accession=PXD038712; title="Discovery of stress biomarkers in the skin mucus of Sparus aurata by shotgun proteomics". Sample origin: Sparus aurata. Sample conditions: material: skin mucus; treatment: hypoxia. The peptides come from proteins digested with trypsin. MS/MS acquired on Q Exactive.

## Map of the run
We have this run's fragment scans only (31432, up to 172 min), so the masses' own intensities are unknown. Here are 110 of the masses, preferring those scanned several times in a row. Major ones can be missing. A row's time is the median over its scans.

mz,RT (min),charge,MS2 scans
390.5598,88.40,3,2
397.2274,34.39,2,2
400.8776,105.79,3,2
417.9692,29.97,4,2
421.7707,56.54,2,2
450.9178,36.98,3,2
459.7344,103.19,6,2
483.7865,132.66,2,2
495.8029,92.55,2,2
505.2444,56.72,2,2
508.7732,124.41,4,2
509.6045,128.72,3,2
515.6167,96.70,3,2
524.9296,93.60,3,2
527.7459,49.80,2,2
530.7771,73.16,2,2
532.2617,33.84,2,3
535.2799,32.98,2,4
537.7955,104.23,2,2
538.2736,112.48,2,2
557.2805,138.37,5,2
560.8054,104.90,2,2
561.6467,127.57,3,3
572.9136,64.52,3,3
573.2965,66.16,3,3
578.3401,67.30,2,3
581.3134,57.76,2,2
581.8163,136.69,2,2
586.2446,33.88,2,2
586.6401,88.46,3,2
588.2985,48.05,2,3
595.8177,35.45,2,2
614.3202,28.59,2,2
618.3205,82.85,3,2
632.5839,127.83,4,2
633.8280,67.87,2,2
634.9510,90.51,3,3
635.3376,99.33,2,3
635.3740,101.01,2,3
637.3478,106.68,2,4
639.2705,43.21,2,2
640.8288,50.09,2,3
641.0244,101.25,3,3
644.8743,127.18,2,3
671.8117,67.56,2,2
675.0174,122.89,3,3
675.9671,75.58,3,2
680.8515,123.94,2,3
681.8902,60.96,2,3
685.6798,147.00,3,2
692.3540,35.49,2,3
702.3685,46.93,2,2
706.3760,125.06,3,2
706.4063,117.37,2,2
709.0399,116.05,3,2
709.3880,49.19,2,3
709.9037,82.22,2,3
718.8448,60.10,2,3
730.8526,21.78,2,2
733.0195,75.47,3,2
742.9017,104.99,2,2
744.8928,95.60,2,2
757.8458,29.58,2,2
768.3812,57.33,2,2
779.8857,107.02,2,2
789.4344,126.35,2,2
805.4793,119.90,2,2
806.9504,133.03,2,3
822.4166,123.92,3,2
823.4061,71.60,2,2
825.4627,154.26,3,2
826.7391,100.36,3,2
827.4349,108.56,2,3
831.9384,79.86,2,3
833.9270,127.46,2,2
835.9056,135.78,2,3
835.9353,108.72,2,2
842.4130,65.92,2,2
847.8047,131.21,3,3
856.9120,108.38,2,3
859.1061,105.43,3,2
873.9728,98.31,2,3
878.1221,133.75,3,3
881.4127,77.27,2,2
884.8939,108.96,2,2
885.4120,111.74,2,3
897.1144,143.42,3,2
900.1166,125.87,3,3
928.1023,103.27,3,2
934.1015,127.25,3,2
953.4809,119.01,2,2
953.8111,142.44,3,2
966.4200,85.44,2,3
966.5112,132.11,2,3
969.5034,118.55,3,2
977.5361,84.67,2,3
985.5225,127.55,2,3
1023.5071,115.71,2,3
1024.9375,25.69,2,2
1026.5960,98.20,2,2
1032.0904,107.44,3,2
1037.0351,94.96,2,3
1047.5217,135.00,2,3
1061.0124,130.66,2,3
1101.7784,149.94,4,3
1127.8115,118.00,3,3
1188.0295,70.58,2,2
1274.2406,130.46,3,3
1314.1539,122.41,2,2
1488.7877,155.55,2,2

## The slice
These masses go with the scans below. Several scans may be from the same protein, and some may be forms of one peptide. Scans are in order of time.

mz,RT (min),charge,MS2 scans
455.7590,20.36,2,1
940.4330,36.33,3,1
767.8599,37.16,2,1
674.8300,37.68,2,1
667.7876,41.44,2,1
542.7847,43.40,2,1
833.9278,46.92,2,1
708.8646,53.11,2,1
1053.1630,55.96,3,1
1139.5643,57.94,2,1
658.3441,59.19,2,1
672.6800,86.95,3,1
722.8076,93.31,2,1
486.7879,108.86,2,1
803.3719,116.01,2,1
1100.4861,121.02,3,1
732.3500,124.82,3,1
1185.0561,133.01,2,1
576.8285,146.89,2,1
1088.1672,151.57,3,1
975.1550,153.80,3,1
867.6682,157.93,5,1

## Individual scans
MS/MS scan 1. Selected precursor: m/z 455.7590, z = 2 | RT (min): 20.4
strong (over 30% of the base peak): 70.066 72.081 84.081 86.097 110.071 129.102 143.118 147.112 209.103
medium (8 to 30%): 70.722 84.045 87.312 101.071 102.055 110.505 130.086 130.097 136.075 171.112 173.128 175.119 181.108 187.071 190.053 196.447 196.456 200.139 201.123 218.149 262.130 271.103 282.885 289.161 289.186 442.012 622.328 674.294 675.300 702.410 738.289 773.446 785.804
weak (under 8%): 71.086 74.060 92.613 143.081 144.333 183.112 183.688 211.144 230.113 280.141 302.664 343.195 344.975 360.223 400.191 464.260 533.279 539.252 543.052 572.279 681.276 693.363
Peak annotations: 84.081 (imm(K-NH3)) | 86.097 (imm(L/I)) | 110.071 (imm(H)) | 129.102 (y1-H2O) | 130.086 (y1-NH3) | 143.081 (int. AA) | 147.112 (y1) | 181.108 (a2) | 200.139 (y2-H2O) | 201.123 (y2-NH3) | 209.103 (b2) | 218.149 (y2) | 230.113 (int. SAA) | 262.130 (b3-H2O) | 280.141 (b3) | 289.186 (y3) | 302.664 (b7-H2O^2) | 343.195 (y4-NH3) | 360.223 (y4) | 464.260 (b5) | 533.279 (b6-H2O) | 622.328 (b7) | 693.363 (b8) | 702.410 (y8) | 773.446 (y9)
Leading candidate: HAAAISAAAK (high, 99%)

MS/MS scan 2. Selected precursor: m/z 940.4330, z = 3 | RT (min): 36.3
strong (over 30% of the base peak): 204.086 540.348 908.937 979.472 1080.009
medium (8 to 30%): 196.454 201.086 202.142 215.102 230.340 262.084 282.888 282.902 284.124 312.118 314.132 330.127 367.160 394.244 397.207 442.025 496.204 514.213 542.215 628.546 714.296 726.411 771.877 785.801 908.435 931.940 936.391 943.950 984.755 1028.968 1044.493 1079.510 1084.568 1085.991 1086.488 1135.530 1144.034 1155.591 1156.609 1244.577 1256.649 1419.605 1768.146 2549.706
Peak annotations: none made
Leading candidate: no peptide assigned

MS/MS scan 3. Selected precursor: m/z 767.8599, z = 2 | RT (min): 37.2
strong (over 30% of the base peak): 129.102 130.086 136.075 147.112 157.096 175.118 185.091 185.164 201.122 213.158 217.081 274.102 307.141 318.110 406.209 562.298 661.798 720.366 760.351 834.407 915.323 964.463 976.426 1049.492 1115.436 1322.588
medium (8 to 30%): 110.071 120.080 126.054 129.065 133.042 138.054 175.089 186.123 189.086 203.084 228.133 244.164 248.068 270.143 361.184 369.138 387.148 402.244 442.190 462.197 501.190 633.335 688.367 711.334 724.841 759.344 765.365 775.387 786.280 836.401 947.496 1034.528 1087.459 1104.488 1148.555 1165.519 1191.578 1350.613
Peak annotations: 129.102 (y1-H2O) | 130.086 (y1-NH3) | 133.042 (imm(C(cam))) | 147.112 (y1) | 157.096 (a2) | 185.091 (b2) | 228.133 (int. AGV) | 307.141 (y2) | 369.138 (b4-H2O) | 387.148 (b4) | 406.209 (y3) | 501.190 (b5) | 562.298 (y5) | 633.335 (y6) | 720.366 (y7) | 759.344 (precursor-NH3^2) | 834.407 (y8) | 947.496 (y9) | 1034.528 (y10) | 1148.555 (y11) | 1350.613 (y13)
Leading candidate: SPSDNSLNSAGVVC(+57.02)K (high, 99%)

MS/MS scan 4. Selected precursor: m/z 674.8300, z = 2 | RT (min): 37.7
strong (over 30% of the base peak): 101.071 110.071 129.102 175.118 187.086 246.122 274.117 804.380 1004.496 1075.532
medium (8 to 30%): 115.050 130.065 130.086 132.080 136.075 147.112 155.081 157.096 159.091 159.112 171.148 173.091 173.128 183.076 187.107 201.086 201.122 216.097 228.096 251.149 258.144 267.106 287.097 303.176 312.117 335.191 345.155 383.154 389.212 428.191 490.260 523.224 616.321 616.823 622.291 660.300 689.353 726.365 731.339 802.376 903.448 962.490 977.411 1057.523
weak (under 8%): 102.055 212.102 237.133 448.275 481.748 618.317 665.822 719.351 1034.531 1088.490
Peak annotations: 101.071 (imm(Q)) | 129.102 (y1-H2O) | 130.086 (y1-NH3) | 147.112 (y1) | 155.081 (int. AT-H2O) | 159.091 (imm(W)) | 173.091 (int. AT) | 173.128 (int. TV-CO) | 201.122 (int. TV) | 216.097 (int. TN) | 246.122 (a2) | 258.144 (y2-NH3) | 274.117 (b2) | 345.155 (b3) | 389.212 (y3) | 428.191 (b4-H2O) | 490.260 (y4) | 618.317 (y5) | 660.300 (b6) | 665.822 (precursor-H2O^2) | 689.353 (y6) | 731.339 (b7) | 804.380 (y7) | 903.448 (y8) | 1004.496 (y9) | 1057.523 (y10-H2O) | 1075.532 (y10)
Leading candidate: SWATVDAQTNQK (high, 99%)

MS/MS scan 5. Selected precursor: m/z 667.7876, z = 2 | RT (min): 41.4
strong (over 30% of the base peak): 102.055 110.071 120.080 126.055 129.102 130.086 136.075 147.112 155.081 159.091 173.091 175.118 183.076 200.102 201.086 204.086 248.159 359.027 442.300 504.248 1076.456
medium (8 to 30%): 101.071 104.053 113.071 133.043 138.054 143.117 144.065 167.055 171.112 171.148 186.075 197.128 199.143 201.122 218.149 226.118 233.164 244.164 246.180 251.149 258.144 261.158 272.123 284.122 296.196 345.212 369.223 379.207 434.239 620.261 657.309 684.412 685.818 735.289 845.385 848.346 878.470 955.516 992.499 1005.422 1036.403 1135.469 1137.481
Peak annotations: 101.071 (imm(Q)) | 102.055 (imm(E)) | 104.053 (imm(M)) | 129.102 (y1-H2O) | 130.086 (y1-NH3) | 147.112 (y1) | 183.076 (b2-NH3) | 200.102 (b2) | 258.144 (y2-H2O) | 504.248 (y4) | 848.346 (y8) | 1036.403 (y10) | 1135.469 (y11)
Leading candidate: AQVGMGDGDPMEK (fairly high, 90%)

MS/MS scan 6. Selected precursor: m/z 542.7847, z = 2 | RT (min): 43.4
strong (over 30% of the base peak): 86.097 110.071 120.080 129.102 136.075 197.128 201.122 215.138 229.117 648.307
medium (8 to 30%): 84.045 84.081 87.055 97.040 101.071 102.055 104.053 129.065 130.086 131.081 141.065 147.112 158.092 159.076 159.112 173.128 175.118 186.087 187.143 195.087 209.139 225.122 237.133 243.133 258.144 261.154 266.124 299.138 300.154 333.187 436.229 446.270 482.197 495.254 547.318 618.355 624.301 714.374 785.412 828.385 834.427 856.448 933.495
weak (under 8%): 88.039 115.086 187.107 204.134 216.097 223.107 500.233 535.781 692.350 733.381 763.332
Peak annotations: 84.081 (imm(K-NH3)) | 86.097 (imm(L/I)) | 87.055 (imm(N)) | 88.039 (a1) | 129.102 (y1-H2O) | 130.086 (y1-NH3) | 147.112 (y1) | 201.122 (a2) | 229.117 (b2) | 261.154 (y2) | 300.154 (b3) | 714.374 (y7) | 785.412 (y8) | 856.448 (y9)
Leading candidate: DLAAGPDAINK (high, 99%)
Another precursor seems to contribute: SAVGFEYQGK (2+), giving 159.076 (b2) | 204.134 (y2) | 258.144 (b3) | 495.254 (y4) | 624.301 (y5) | 828.385 (y7)

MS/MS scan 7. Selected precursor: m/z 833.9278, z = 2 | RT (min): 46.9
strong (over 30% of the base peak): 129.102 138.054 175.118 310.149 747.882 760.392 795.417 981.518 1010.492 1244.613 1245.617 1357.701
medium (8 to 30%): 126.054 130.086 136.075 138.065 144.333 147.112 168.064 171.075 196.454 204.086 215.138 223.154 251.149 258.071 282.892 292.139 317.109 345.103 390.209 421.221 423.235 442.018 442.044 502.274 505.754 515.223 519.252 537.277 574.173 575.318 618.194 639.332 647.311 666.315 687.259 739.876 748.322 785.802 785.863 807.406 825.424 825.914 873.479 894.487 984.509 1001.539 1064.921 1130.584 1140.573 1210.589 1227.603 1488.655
Peak annotations: 175.118 (y1) | 223.154 (int. HL-CO) | 251.149 (int. HL) | 292.139 (b3-H2O) | 310.149 (b3) | 390.209 (y3) | 423.235 (b4) | 519.252 (y4) | 537.277 (b5) | 639.332 (b11^2) | 647.311 (y5) | 666.315 (b6) | 747.882 (y12^2) | 760.392 (y6) | 825.424 (precursor-NH3^2) | 873.479 (y7) | 984.509 (y8-NH3) | 1001.539 (y8) | 1130.584 (y9) | 1227.603 (y10-NH3) | 1244.613 (y10) | 1245.617 (y10 isotope) | 1357.701 (y11)
Leading candidate: TAHLNEQLLQEQSR (high, 99%)

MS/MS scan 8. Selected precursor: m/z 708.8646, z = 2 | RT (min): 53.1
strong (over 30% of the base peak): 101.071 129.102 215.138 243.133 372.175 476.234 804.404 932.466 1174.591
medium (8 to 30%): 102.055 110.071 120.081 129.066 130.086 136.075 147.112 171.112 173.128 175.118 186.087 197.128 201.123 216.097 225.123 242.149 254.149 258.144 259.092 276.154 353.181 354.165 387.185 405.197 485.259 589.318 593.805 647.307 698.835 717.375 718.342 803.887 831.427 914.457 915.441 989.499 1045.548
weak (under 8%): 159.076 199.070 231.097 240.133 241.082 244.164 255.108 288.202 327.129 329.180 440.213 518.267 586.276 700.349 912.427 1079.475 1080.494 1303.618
Peak annotations: 101.071 (imm(Q)) | 102.055 (imm(E)) | 129.102 (y1-H2O) | 130.086 (y1-NH3) | 147.112 (y1) | 215.138 (a2) | 216.097 (int. QS) | 225.123 (b2-H2O) | 231.097 (int. EE-CO) | 241.082 (int. EE-H2O) | 242.149 (int. LQ) | 243.133 (b2) | 258.144 (y2-H2O) | 259.092 (int. EE) | 276.154 (y2) | 329.180 (int. LQS) | 354.165 (b3-H2O) | 372.175 (b3) | 387.185 (y3-H2O) | 405.197 (y3) | 476.234 (y4) | 485.259 (b4) | 589.318 (y5) | 700.349 (b6) | 717.375 (y6) | 804.404 (y7) | 914.457 (y8-H2O) | 915.441 (y8-NH3) | 932.466 (y8) | 1045.548 (y9) | 1174.591 (y10)
Leading candidate: LEELQSQIAEEK (high, 99%)

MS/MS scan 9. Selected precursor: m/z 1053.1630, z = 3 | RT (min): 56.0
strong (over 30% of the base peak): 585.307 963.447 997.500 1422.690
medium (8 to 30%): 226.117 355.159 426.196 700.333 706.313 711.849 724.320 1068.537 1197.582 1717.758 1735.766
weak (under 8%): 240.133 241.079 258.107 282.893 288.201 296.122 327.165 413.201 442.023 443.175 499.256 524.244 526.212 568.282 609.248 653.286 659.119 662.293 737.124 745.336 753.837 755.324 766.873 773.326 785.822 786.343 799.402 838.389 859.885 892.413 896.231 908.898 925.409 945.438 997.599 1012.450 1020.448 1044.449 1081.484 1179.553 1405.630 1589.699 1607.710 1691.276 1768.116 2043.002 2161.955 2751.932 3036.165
Peak annotations: 226.117 (int. QP) | 240.133 (int. APA) | 258.107 (int. QE) | 327.165 (int. TQP) | 355.159 (int. PQE) | 413.201 (int. PTVD) | 426.196 (int. PQEA) | 443.175 (int. PSEE) | 499.256 (y9^2) | 524.244 (b5) | 568.282 (y5-NH3) | 585.307 (y5) | 653.286 (b6) | 700.333 (y6) | 706.313 (b7-H2O) | 711.849 (y13^2) | 724.320 (b7) | 753.837 (b15^2) | 766.873 (y14-H2O^2) | 799.402 (y7) | 892.413 (b9) | 945.438 (b10-H2O) | 963.447 (b10) | 997.500 (y9) | 1068.537 (y10) | 1197.582 (y11) | 1422.690 (y13) | 1589.699 (b16-H2O) | 1607.710 (b16) | 1717.758 (b17-H2O) | 1735.766 (b17)
Leading candidate: ESLGHEAPAAPSEETTQPQEAPTVDPGQQR (high, 99%)

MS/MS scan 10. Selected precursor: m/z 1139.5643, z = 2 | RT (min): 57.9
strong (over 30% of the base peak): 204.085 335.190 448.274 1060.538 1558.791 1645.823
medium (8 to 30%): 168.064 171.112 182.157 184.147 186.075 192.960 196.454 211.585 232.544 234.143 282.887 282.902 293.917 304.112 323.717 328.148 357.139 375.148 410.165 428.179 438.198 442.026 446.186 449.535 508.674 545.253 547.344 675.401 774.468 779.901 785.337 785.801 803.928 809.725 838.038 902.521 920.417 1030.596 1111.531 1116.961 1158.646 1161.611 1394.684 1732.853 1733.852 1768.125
Peak annotations: 171.112 (b2) | 234.143 (y2) | 304.112 (int. SSE) | 335.190 (y3) | 375.148 (int. SSEA) | 448.274 (y4) | 545.253 (b6) | 547.344 (y5) | 675.401 (y6) | 774.468 (y7) | 779.901 (y14^2) | 902.521 (y8) | 1030.596 (y9) | 1158.646 (y10) | 1558.791 (y14) | 1645.823 (y15) | 1732.853 (y16) | 1733.852 (y16 isotope)
Leading candidate: AVSSEASSPSSEQQQVQVLTSK picked at isotope +1 (high, 99%)

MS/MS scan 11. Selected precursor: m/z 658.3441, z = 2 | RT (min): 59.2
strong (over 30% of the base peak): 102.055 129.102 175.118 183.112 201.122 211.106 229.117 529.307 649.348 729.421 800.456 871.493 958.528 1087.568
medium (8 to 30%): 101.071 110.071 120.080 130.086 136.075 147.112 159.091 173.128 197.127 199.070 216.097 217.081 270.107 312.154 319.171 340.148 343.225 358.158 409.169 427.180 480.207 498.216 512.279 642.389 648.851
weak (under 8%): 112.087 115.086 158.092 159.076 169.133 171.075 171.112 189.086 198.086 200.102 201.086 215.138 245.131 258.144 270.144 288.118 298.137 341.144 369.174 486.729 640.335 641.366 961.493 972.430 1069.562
Peak annotations: 102.055 (a1) | 112.087 (imm(R-NH3)) | 158.092 (y1-NH3) | 159.076 (int. SA) | 171.112 (int. LG) | 175.118 (y1) | 189.086 (int. ES-CO) | 199.070 (int. ES-H2O) | 201.122 (a2) | 211.106 (b2-H2O) | 217.081 (int. ES) | 229.117 (b2) | 258.144 (int. LGS) | 270.107 (int. ESA-H2O) | 288.118 (int. ESA) | 319.171 (y3) | 340.148 (b3-H2O) | 358.158 (b3) | 427.180 (b4-H2O) | 498.216 (b5-H2O) | 512.279 (y5-NH3) | 529.307 (y5) | 642.389 (y6) | 729.421 (y7) | 800.456 (y8) | 871.493 (y9) | 958.528 (y10) | 1069.562 (y11-H2O) | 1087.568 (y11)
Leading candidate: EVESAASLPLGSR (high, 99%)

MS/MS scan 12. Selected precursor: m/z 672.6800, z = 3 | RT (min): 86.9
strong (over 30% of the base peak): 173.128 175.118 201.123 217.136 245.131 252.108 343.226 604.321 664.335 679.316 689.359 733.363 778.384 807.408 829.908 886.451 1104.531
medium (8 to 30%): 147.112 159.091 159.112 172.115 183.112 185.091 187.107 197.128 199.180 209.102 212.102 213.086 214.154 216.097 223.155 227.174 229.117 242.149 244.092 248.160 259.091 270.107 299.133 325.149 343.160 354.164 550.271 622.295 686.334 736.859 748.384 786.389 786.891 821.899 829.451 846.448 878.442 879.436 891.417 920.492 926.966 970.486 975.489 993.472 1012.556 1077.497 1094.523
Peak annotations: 147.112 (y1) | 217.136 (a2) | 245.131 (b2) | 248.160 (y2) | 686.334 (y12^2) | 689.359 (b13-NH3^2) | 736.859 (y13^2) | 786.389 (y14^2) | 786.891 (y14^2 isotope) | 829.908 (y15^2) | 886.451 (y16^2)
Leading candidate: MLLSVTPNVRPDADQMTK (fairly high, 90%)

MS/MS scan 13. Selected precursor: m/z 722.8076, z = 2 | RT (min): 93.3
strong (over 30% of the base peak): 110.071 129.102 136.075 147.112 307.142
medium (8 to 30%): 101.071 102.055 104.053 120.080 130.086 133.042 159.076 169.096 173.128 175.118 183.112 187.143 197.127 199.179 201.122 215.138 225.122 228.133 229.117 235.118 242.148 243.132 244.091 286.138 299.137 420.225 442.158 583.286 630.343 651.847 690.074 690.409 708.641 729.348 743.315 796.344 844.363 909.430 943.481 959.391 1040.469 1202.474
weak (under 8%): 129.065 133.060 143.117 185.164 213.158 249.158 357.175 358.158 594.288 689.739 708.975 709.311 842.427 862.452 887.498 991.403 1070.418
Peak annotations: 101.071 (imm(Q)) | 102.055 (a1) | 129.102 (y1-H2O) | 130.086 (y1-NH3) | 133.042 (imm(C(cam))) | 136.075 (imm(Y)) | 147.112 (y1) | 215.138 (a2) | 225.122 (b2-H2O) | 243.132 (b2) | 307.142 (y2) | 357.175 (int. LDQ) | 358.158 (b3) | 420.225 (y3) | 583.286 (y4) | 743.315 (y5) | 844.363 (y6) | 959.391 (y7) | 1070.418 (y8-NH3) | 1202.474 (y9)
Leading candidate: (+42.01)-SLDQDTC(+57.02)YLC(+57.02)K (high, 99%)
Another precursor seems to contribute: GALYMISDASGTMK (2+), giving 129.065 (b2) | 242.148 (b3) | 594.288 (y6) | 709.311 (y7) | 796.344 (y8) | 909.430 (y9) | 1040.469 (y10)

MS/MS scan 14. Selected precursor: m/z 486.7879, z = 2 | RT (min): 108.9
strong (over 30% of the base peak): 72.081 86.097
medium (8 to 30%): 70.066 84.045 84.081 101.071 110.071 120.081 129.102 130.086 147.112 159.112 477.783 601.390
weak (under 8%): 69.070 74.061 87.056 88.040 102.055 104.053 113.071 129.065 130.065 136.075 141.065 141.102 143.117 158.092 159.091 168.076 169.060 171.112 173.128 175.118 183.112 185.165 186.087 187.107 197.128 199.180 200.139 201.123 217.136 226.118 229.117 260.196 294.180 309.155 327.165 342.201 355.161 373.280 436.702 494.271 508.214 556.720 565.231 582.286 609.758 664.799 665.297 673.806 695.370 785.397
Peak annotations: 72.081 (imm(V)) | 84.045 (imm(Q-NH3)) | 84.081 (imm(K-NH3)) | 86.097 (imm(L/I)) | 88.040 (imm(D)) | 101.071 (a1) | 129.102 (y1-H2O) | 130.086 (y1-NH3) | 147.112 (y1) | 158.092 (a2) | 159.112 (int. SV-CO) | 168.076 (b2-H2O) | 169.060 (b2-NH3) | 186.087 (b2) | 187.107 (int. SV) | 201.123 (int. LD-CO) | 229.117 (int. LD) | 260.196 (y2) | 342.201 (int. LDL) | 355.161 (b4-NH3) | 373.280 (y3) | 477.783 (precursor-H2O^2) | 582.286 (b6-H2O) | 601.390 (y5) | 695.370 (b7-H2O)
Leading candidate: QGSVLDLLK (high, 99%)

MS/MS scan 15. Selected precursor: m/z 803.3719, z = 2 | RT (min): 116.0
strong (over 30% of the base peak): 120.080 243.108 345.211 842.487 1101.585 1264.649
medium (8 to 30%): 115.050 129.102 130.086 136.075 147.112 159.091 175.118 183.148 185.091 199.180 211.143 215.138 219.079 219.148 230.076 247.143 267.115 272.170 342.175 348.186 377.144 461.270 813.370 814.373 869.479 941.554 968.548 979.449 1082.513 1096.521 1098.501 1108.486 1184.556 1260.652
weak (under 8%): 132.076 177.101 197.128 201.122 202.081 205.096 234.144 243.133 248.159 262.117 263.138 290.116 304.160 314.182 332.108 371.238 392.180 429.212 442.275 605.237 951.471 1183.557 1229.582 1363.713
Peak annotations: 120.080 (imm(F)) | 129.102 (y1-H2O) | 130.086 (y1-NH3) | 136.075 (imm(Y)) | 147.112 (y1) | 202.081 (a2) | 230.076 (b2) | 248.159 (y2) | 345.211 (y3) | 377.144 (b3) | 951.471 (y8) | 1082.513 (y9) | 1229.582 (y10)
Leading candidate: NDFFMENSYLPTK (fairly high, 90%)
Another precursor seems to contribute: GGQVYC(+57.02)VPIGGMLVR (2+), giving 115.050 (b2) | 175.118 (y1) | 243.108 (b3) | 342.175 (b4) | 842.487 (y8) | 941.554 (y9) | 1101.585 (y10) | 1264.649 (y11) | 1363.713 (y12)

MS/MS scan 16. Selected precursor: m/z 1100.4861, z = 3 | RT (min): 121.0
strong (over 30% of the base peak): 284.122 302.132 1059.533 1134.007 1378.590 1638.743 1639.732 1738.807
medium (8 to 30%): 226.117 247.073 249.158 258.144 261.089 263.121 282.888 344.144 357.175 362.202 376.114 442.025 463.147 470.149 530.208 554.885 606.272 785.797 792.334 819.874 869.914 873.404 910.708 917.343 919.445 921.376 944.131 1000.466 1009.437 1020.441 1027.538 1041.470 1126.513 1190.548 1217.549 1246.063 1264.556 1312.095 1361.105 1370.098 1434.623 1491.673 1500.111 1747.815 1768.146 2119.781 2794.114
Peak annotations: 247.073 (int. DM) | 258.144 (y2-NH3) | 261.089 (int. ME) | 284.122 (b3-H2O) | 302.132 (b3) | 344.144 (int. EDV) | 357.175 (int. DQL) | 362.202 (y3) | 376.114 (int. DME) | 463.147 (int. SDME) | 606.272 (y5) | 792.334 (y7) | 819.874 (y14^2) | 921.376 (y8) | 1020.441 (y9) | 1134.007 (y20^2) | 1190.548 (y21^2) | 1246.063 (y22-NH3^2) | 1312.095 (y23^2) | 1378.590 (y12) | 1491.673 (y13) | 1638.743 (y14)
Leading candidate: VSDMEDDQLGEEDVVFLDDKVEGEDESQK (fairly high, 90%)

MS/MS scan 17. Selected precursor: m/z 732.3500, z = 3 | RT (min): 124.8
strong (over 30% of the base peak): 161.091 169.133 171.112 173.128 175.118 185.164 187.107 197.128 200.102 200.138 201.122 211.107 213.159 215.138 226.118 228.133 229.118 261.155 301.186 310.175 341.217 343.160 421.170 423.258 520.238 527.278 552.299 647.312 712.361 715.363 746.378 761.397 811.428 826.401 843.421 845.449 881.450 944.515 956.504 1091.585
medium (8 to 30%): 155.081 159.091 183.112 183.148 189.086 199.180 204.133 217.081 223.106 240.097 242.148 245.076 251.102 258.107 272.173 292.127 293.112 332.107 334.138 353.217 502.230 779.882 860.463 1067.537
Peak annotations: 161.091 (a2) | 189.086 (b2) | 310.175 (y2) | 332.107 (int. SDE) | 334.138 (b3-H2O) | 421.170 (b4-H2O) | 423.258 (y3) | 520.238 (b5-H2O) | 552.299 (y4) | 715.363 (y5) | 826.401 (y6-NH3) | 843.421 (y6) | 956.504 (y7) | 1067.537 (y8-NH3)
Leading candidate: TSYSVLSDEEQIQYEIYK (fairly high, 90%)

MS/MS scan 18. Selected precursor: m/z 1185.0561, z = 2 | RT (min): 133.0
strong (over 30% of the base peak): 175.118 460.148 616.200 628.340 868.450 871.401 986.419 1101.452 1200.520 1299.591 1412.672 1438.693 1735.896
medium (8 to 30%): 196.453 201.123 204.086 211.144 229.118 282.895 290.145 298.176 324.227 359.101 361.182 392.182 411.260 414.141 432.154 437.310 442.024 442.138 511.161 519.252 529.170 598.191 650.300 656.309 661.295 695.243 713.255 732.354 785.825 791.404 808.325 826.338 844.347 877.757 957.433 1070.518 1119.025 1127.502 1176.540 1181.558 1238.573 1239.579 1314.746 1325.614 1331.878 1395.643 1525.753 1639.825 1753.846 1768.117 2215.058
Peak annotations: 175.118 (y1) | 211.144 (int. PL) | 290.145 (y2) | 298.176 (int. SPL) | 324.227 (int. PLL) | 359.101 (b4) | 411.260 (int. SPLL) | 432.154 (a5) | 437.310 (int. PLLL) | 442.138 (b5-H2O) | 460.148 (b5) | 519.252 (y4) | 529.170 (b6-H2O) | 616.200 (b7-H2O) | 650.300 (y11^2) | 656.309 (y5) | 713.255 (b8-H2O) | 826.338 (b9-H2O) | 844.347 (b9) | 868.450 (y15^2) | 871.401 (y7) | 957.433 (b10) | 986.419 (y8) | 1070.518 (b11) | 1101.452 (y9) | 1176.540 (precursor-NH3^2) | 1200.520 (y10) | 1299.591 (y11) | 1395.643 (y12-NH3) | 1412.672 (y12) | 1525.753 (y13) | 1735.896 (y15)
Leading candidate: C(+39.99)SAGTSSPLLLVVDDTNHTQDR (medium, 70%); something else (very low, 30%)

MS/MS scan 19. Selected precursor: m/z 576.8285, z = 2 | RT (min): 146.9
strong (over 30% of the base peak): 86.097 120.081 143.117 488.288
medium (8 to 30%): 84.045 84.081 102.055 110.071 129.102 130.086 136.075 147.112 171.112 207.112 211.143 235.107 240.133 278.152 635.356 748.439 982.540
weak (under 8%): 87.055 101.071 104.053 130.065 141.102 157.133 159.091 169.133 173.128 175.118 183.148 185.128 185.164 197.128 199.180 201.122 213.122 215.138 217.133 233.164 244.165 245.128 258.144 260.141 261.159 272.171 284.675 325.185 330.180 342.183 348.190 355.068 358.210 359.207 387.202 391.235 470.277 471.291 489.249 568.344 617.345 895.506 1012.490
Peak annotations: 84.081 (imm(K-NH3)) | 86.097 (imm(L/I)) | 104.053 (imm(M)) | 120.081 (imm(F)) | 129.102 (y1-H2O) | 130.086 (y1-NH3) | 143.117 (a2) | 147.112 (y1) | 171.112 (b2) | 173.128 (int. LS-CO) | 183.148 (int. PL-CO) | 201.122 (int. LS) | 207.112 (int. SF-CO) | 211.143 (int. PL) | 217.133 (int. FP-CO) | 233.164 (int. FL-CO) | 235.107 (int. SF) | 240.133 (b3-H2O) | 245.128 (int. FP) | 258.144 (b3) | 260.141 (y2-H2O) | 261.159 (int. FL) | 278.152 (y2) | 330.180 (int. LSF-H2O) | 342.183 (int. PLM) | 348.190 (int. LSF) | 358.210 (int. LFP) | 387.202 (b4-H2O) | 391.235 (y3) | 470.277 (y4-H2O) | 488.288 (y4) | 489.249 (int. FPLM) | 635.356 (y5) | 748.439 (y6) | 895.506 (y7) | 982.540 (y8)
Leading candidate: GLSFLFPLMK (high, 99%)

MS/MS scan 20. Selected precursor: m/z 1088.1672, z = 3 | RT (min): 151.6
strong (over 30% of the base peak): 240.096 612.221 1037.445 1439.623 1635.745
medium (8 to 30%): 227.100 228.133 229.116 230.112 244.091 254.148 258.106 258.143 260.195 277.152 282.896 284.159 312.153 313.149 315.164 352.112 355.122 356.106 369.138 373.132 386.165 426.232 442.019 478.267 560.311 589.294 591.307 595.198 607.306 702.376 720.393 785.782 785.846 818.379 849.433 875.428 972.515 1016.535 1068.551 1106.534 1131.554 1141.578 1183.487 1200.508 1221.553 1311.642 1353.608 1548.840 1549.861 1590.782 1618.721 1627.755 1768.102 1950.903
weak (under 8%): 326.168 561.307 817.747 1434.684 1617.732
Peak annotations: 228.133 (int. NL) | 230.112 (int. QE-CO) | 240.096 (b2) | 244.091 (int. QD) | 258.106 (int. QE) | 260.195 (y2) | 277.152 (int. LY) | 284.159 (int. PVS) | 313.149 (int. PTN) | 315.164 (int. ISN) | 352.112 (b3-NH3) | 355.122 (int. EQD-H2O) | 369.138 (b3) | 373.132 (int. EQD) | 386.165 (int. QEQ) | 426.232 (int. PTNL) | 478.267 (y4) | 589.294 (y5-H2O) | 595.198 (b5-NH3) | 607.306 (y5) | 612.221 (b5) | 702.376 (y6-H2O) | 720.393 (y6) | 818.379 (y14^2) | 849.433 (y7) | 1037.445 (b9) | 1106.534 (y9) | 1183.487 (b10-NH3) | 1200.508 (b10) | 1221.553 (y10) | 1439.623 (y12) | 1617.732 (y14-H2O) | 1618.721 (y14-NH3) | 1627.755 (b14) | 1635.745 (y14)
Leading candidate: (-17.03)-QQEQDPTNLYISNLPVSMDEQELESMLK (fairly high, 90%)

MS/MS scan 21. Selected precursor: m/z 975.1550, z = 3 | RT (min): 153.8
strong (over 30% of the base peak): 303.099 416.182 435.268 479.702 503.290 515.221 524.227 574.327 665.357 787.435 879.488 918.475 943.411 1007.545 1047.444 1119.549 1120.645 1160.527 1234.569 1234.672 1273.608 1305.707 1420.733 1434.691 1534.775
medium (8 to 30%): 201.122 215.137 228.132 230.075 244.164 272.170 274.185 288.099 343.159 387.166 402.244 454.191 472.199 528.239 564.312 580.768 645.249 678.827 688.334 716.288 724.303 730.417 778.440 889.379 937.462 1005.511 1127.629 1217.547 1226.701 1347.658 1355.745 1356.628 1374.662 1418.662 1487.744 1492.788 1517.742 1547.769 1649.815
Peak annotations: none made
Leading candidate: unassigned
Part of the spectrum fits: C(+57.02)SRDELGASAILTISLDNSMGGVATQVR (3+), giving 274.185 (y2) | 402.244 (y3) | 503.290 (y4) | 574.327 (y5) | 730.417 (y7) | 889.379 (b8) | 1005.511 (y10) | 1374.662 (b13) | 1487.744 (b14)

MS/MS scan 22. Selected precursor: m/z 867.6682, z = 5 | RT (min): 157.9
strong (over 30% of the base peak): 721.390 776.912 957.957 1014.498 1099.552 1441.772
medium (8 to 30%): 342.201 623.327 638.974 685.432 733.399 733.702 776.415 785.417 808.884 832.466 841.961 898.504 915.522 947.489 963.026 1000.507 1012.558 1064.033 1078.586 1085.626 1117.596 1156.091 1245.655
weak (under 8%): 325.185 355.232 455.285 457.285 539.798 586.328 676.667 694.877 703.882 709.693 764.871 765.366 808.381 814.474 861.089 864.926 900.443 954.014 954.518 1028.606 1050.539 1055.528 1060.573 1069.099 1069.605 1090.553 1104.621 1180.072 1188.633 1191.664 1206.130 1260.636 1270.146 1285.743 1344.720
Peak annotations: 325.185 (int. QPV) | 342.201 (int. IVE) | 355.232 (int. IIQ) | 455.285 (int. IVEI) | 457.285 (y4) | 586.328 (y5) | 623.327 (y12^2) | 638.974 (b17^3) | 676.667 (b18^3) | 709.693 (b19^3) | 721.390 (y14^2) | 733.399 (y6) | 764.871 (b13^2) | 765.366 (b13^2 isotope) | 776.415 (y15-H2O^2) | 776.912 (y15-NH3^2) | 785.417 (y15^2) | 808.381 (b14^2) | 808.884 (b14^2 isotope) | 832.466 (y7) | 841.961 (y16^2) | 864.926 (b15^2) | 898.504 (y17^2) | 900.443 (b16^2) | 947.489 (y8) | 954.014 (y18-H2O^2) | 954.518 (y18-NH3^2) | 957.957 (b17^2) | 963.026 (y18^2) | 1012.558 (y19^2) | 1014.498 (b18^2) | 1055.528 (b19-NH3^2) | 1060.573 (y9) | 1064.033 (b19^2) | 1069.099 (y20^2) | 1069.605 (y20^2 isotope) | 1090.553 (b20-H2O^2) | 1099.552 (b20^2) | 1104.621 (y21^2) | 1117.596 (y10) | 1156.091 (b21^2) | 1188.633 (y11) | 1245.655 (y12) | 1260.636 (b11) | 1270.146 (b23^2) | 1344.720 (y13) | 1441.772 (y14)
Leading candidate: FLQDRPFIAGDHMSLADLVAIVEIIQPVGAGLDVFEGRPK (high, 99%)

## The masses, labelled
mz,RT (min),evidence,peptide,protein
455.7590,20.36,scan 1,HAAAISAAAK,PPM1G
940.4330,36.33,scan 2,not assigned,-
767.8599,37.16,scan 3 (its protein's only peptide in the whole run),SPSDNSLNSAGVVC(+57.02)K,TRAPPC10 (rests on one peptide)
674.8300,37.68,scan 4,SWATVDAQTNQK,XRCC5
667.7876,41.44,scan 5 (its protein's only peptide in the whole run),AQVGMGDGDPMEK,rai14 (rests on one peptide)
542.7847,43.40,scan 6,DLAAGPDAINK,CLIP1
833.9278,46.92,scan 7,TAHLNEQLLQEQSR,CLIP1
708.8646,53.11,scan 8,LEELQSQIAEEK,CLIP1
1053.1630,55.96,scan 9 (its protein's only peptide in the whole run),ESLGHEAPAAPSEETTQPQEAPTVDPGQQR,rpap3 (rests on one peptide)
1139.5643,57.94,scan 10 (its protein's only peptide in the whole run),AVSSEASSPSSEQQQVQVLTSK picked at isotope +1,rai14 (rests on one peptide)
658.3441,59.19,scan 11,EVESAASLPLGSR,cnp
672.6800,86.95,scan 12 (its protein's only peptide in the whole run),MLLSVTPNVRPDADQMTK,SCYL2 (rests on one peptide)
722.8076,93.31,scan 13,(+42.01)-SLDQDTC(+57.02)YLC(+57.02)K,ftr83
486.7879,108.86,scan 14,QGSVLDLLK,ptdss1b
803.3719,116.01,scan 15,NDFFMENSYLPTK,EIF4G2
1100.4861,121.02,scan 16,VSDMEDDQLGEEDVVFLDDKVEGEDESQK,NBEAL2
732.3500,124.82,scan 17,TSYSVLSDEEQIQYEIYK,CTSB
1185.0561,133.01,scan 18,C(+39.99)SAGTSSPLLLVVDDTNHTQDR (uncertain),"cnp, if the peptide is right"
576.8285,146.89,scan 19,GLSFLFPLMK,EIF4G2
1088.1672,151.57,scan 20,(-17.03)-QQEQDPTNLYISNLPVSMDEQELESMLK,a variant or close relative of RBMS1
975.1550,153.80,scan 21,not assigned,-
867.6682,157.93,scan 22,FLQDRPFIAGDHMSLADLVAIVEIIQPVGAGLDVFEGRPK,gstt1b

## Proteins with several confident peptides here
- Scans 5 and 10: 2 peptides of Retinoic acid induced 14 (rai14, A0A671Y1D2). These scans cover residues 542-554 and 668-689 of its 983 residues.
- Scans 6, 7 and 8: 3 peptides of CAP-Gly domain containing linker protein 1 (CLIP1, A0A671VVG4). These scans cover residues 925-936, 939-952 and 2092-2102 of its 2240 residues.
- Scans 15 and 19: 2 peptides of Eukaryotic translation initiation factor 4 gamma 2 (EIF4G2, A0A671XJ53). These scans cover residues 371-383 and 740-749 of its 923 residues.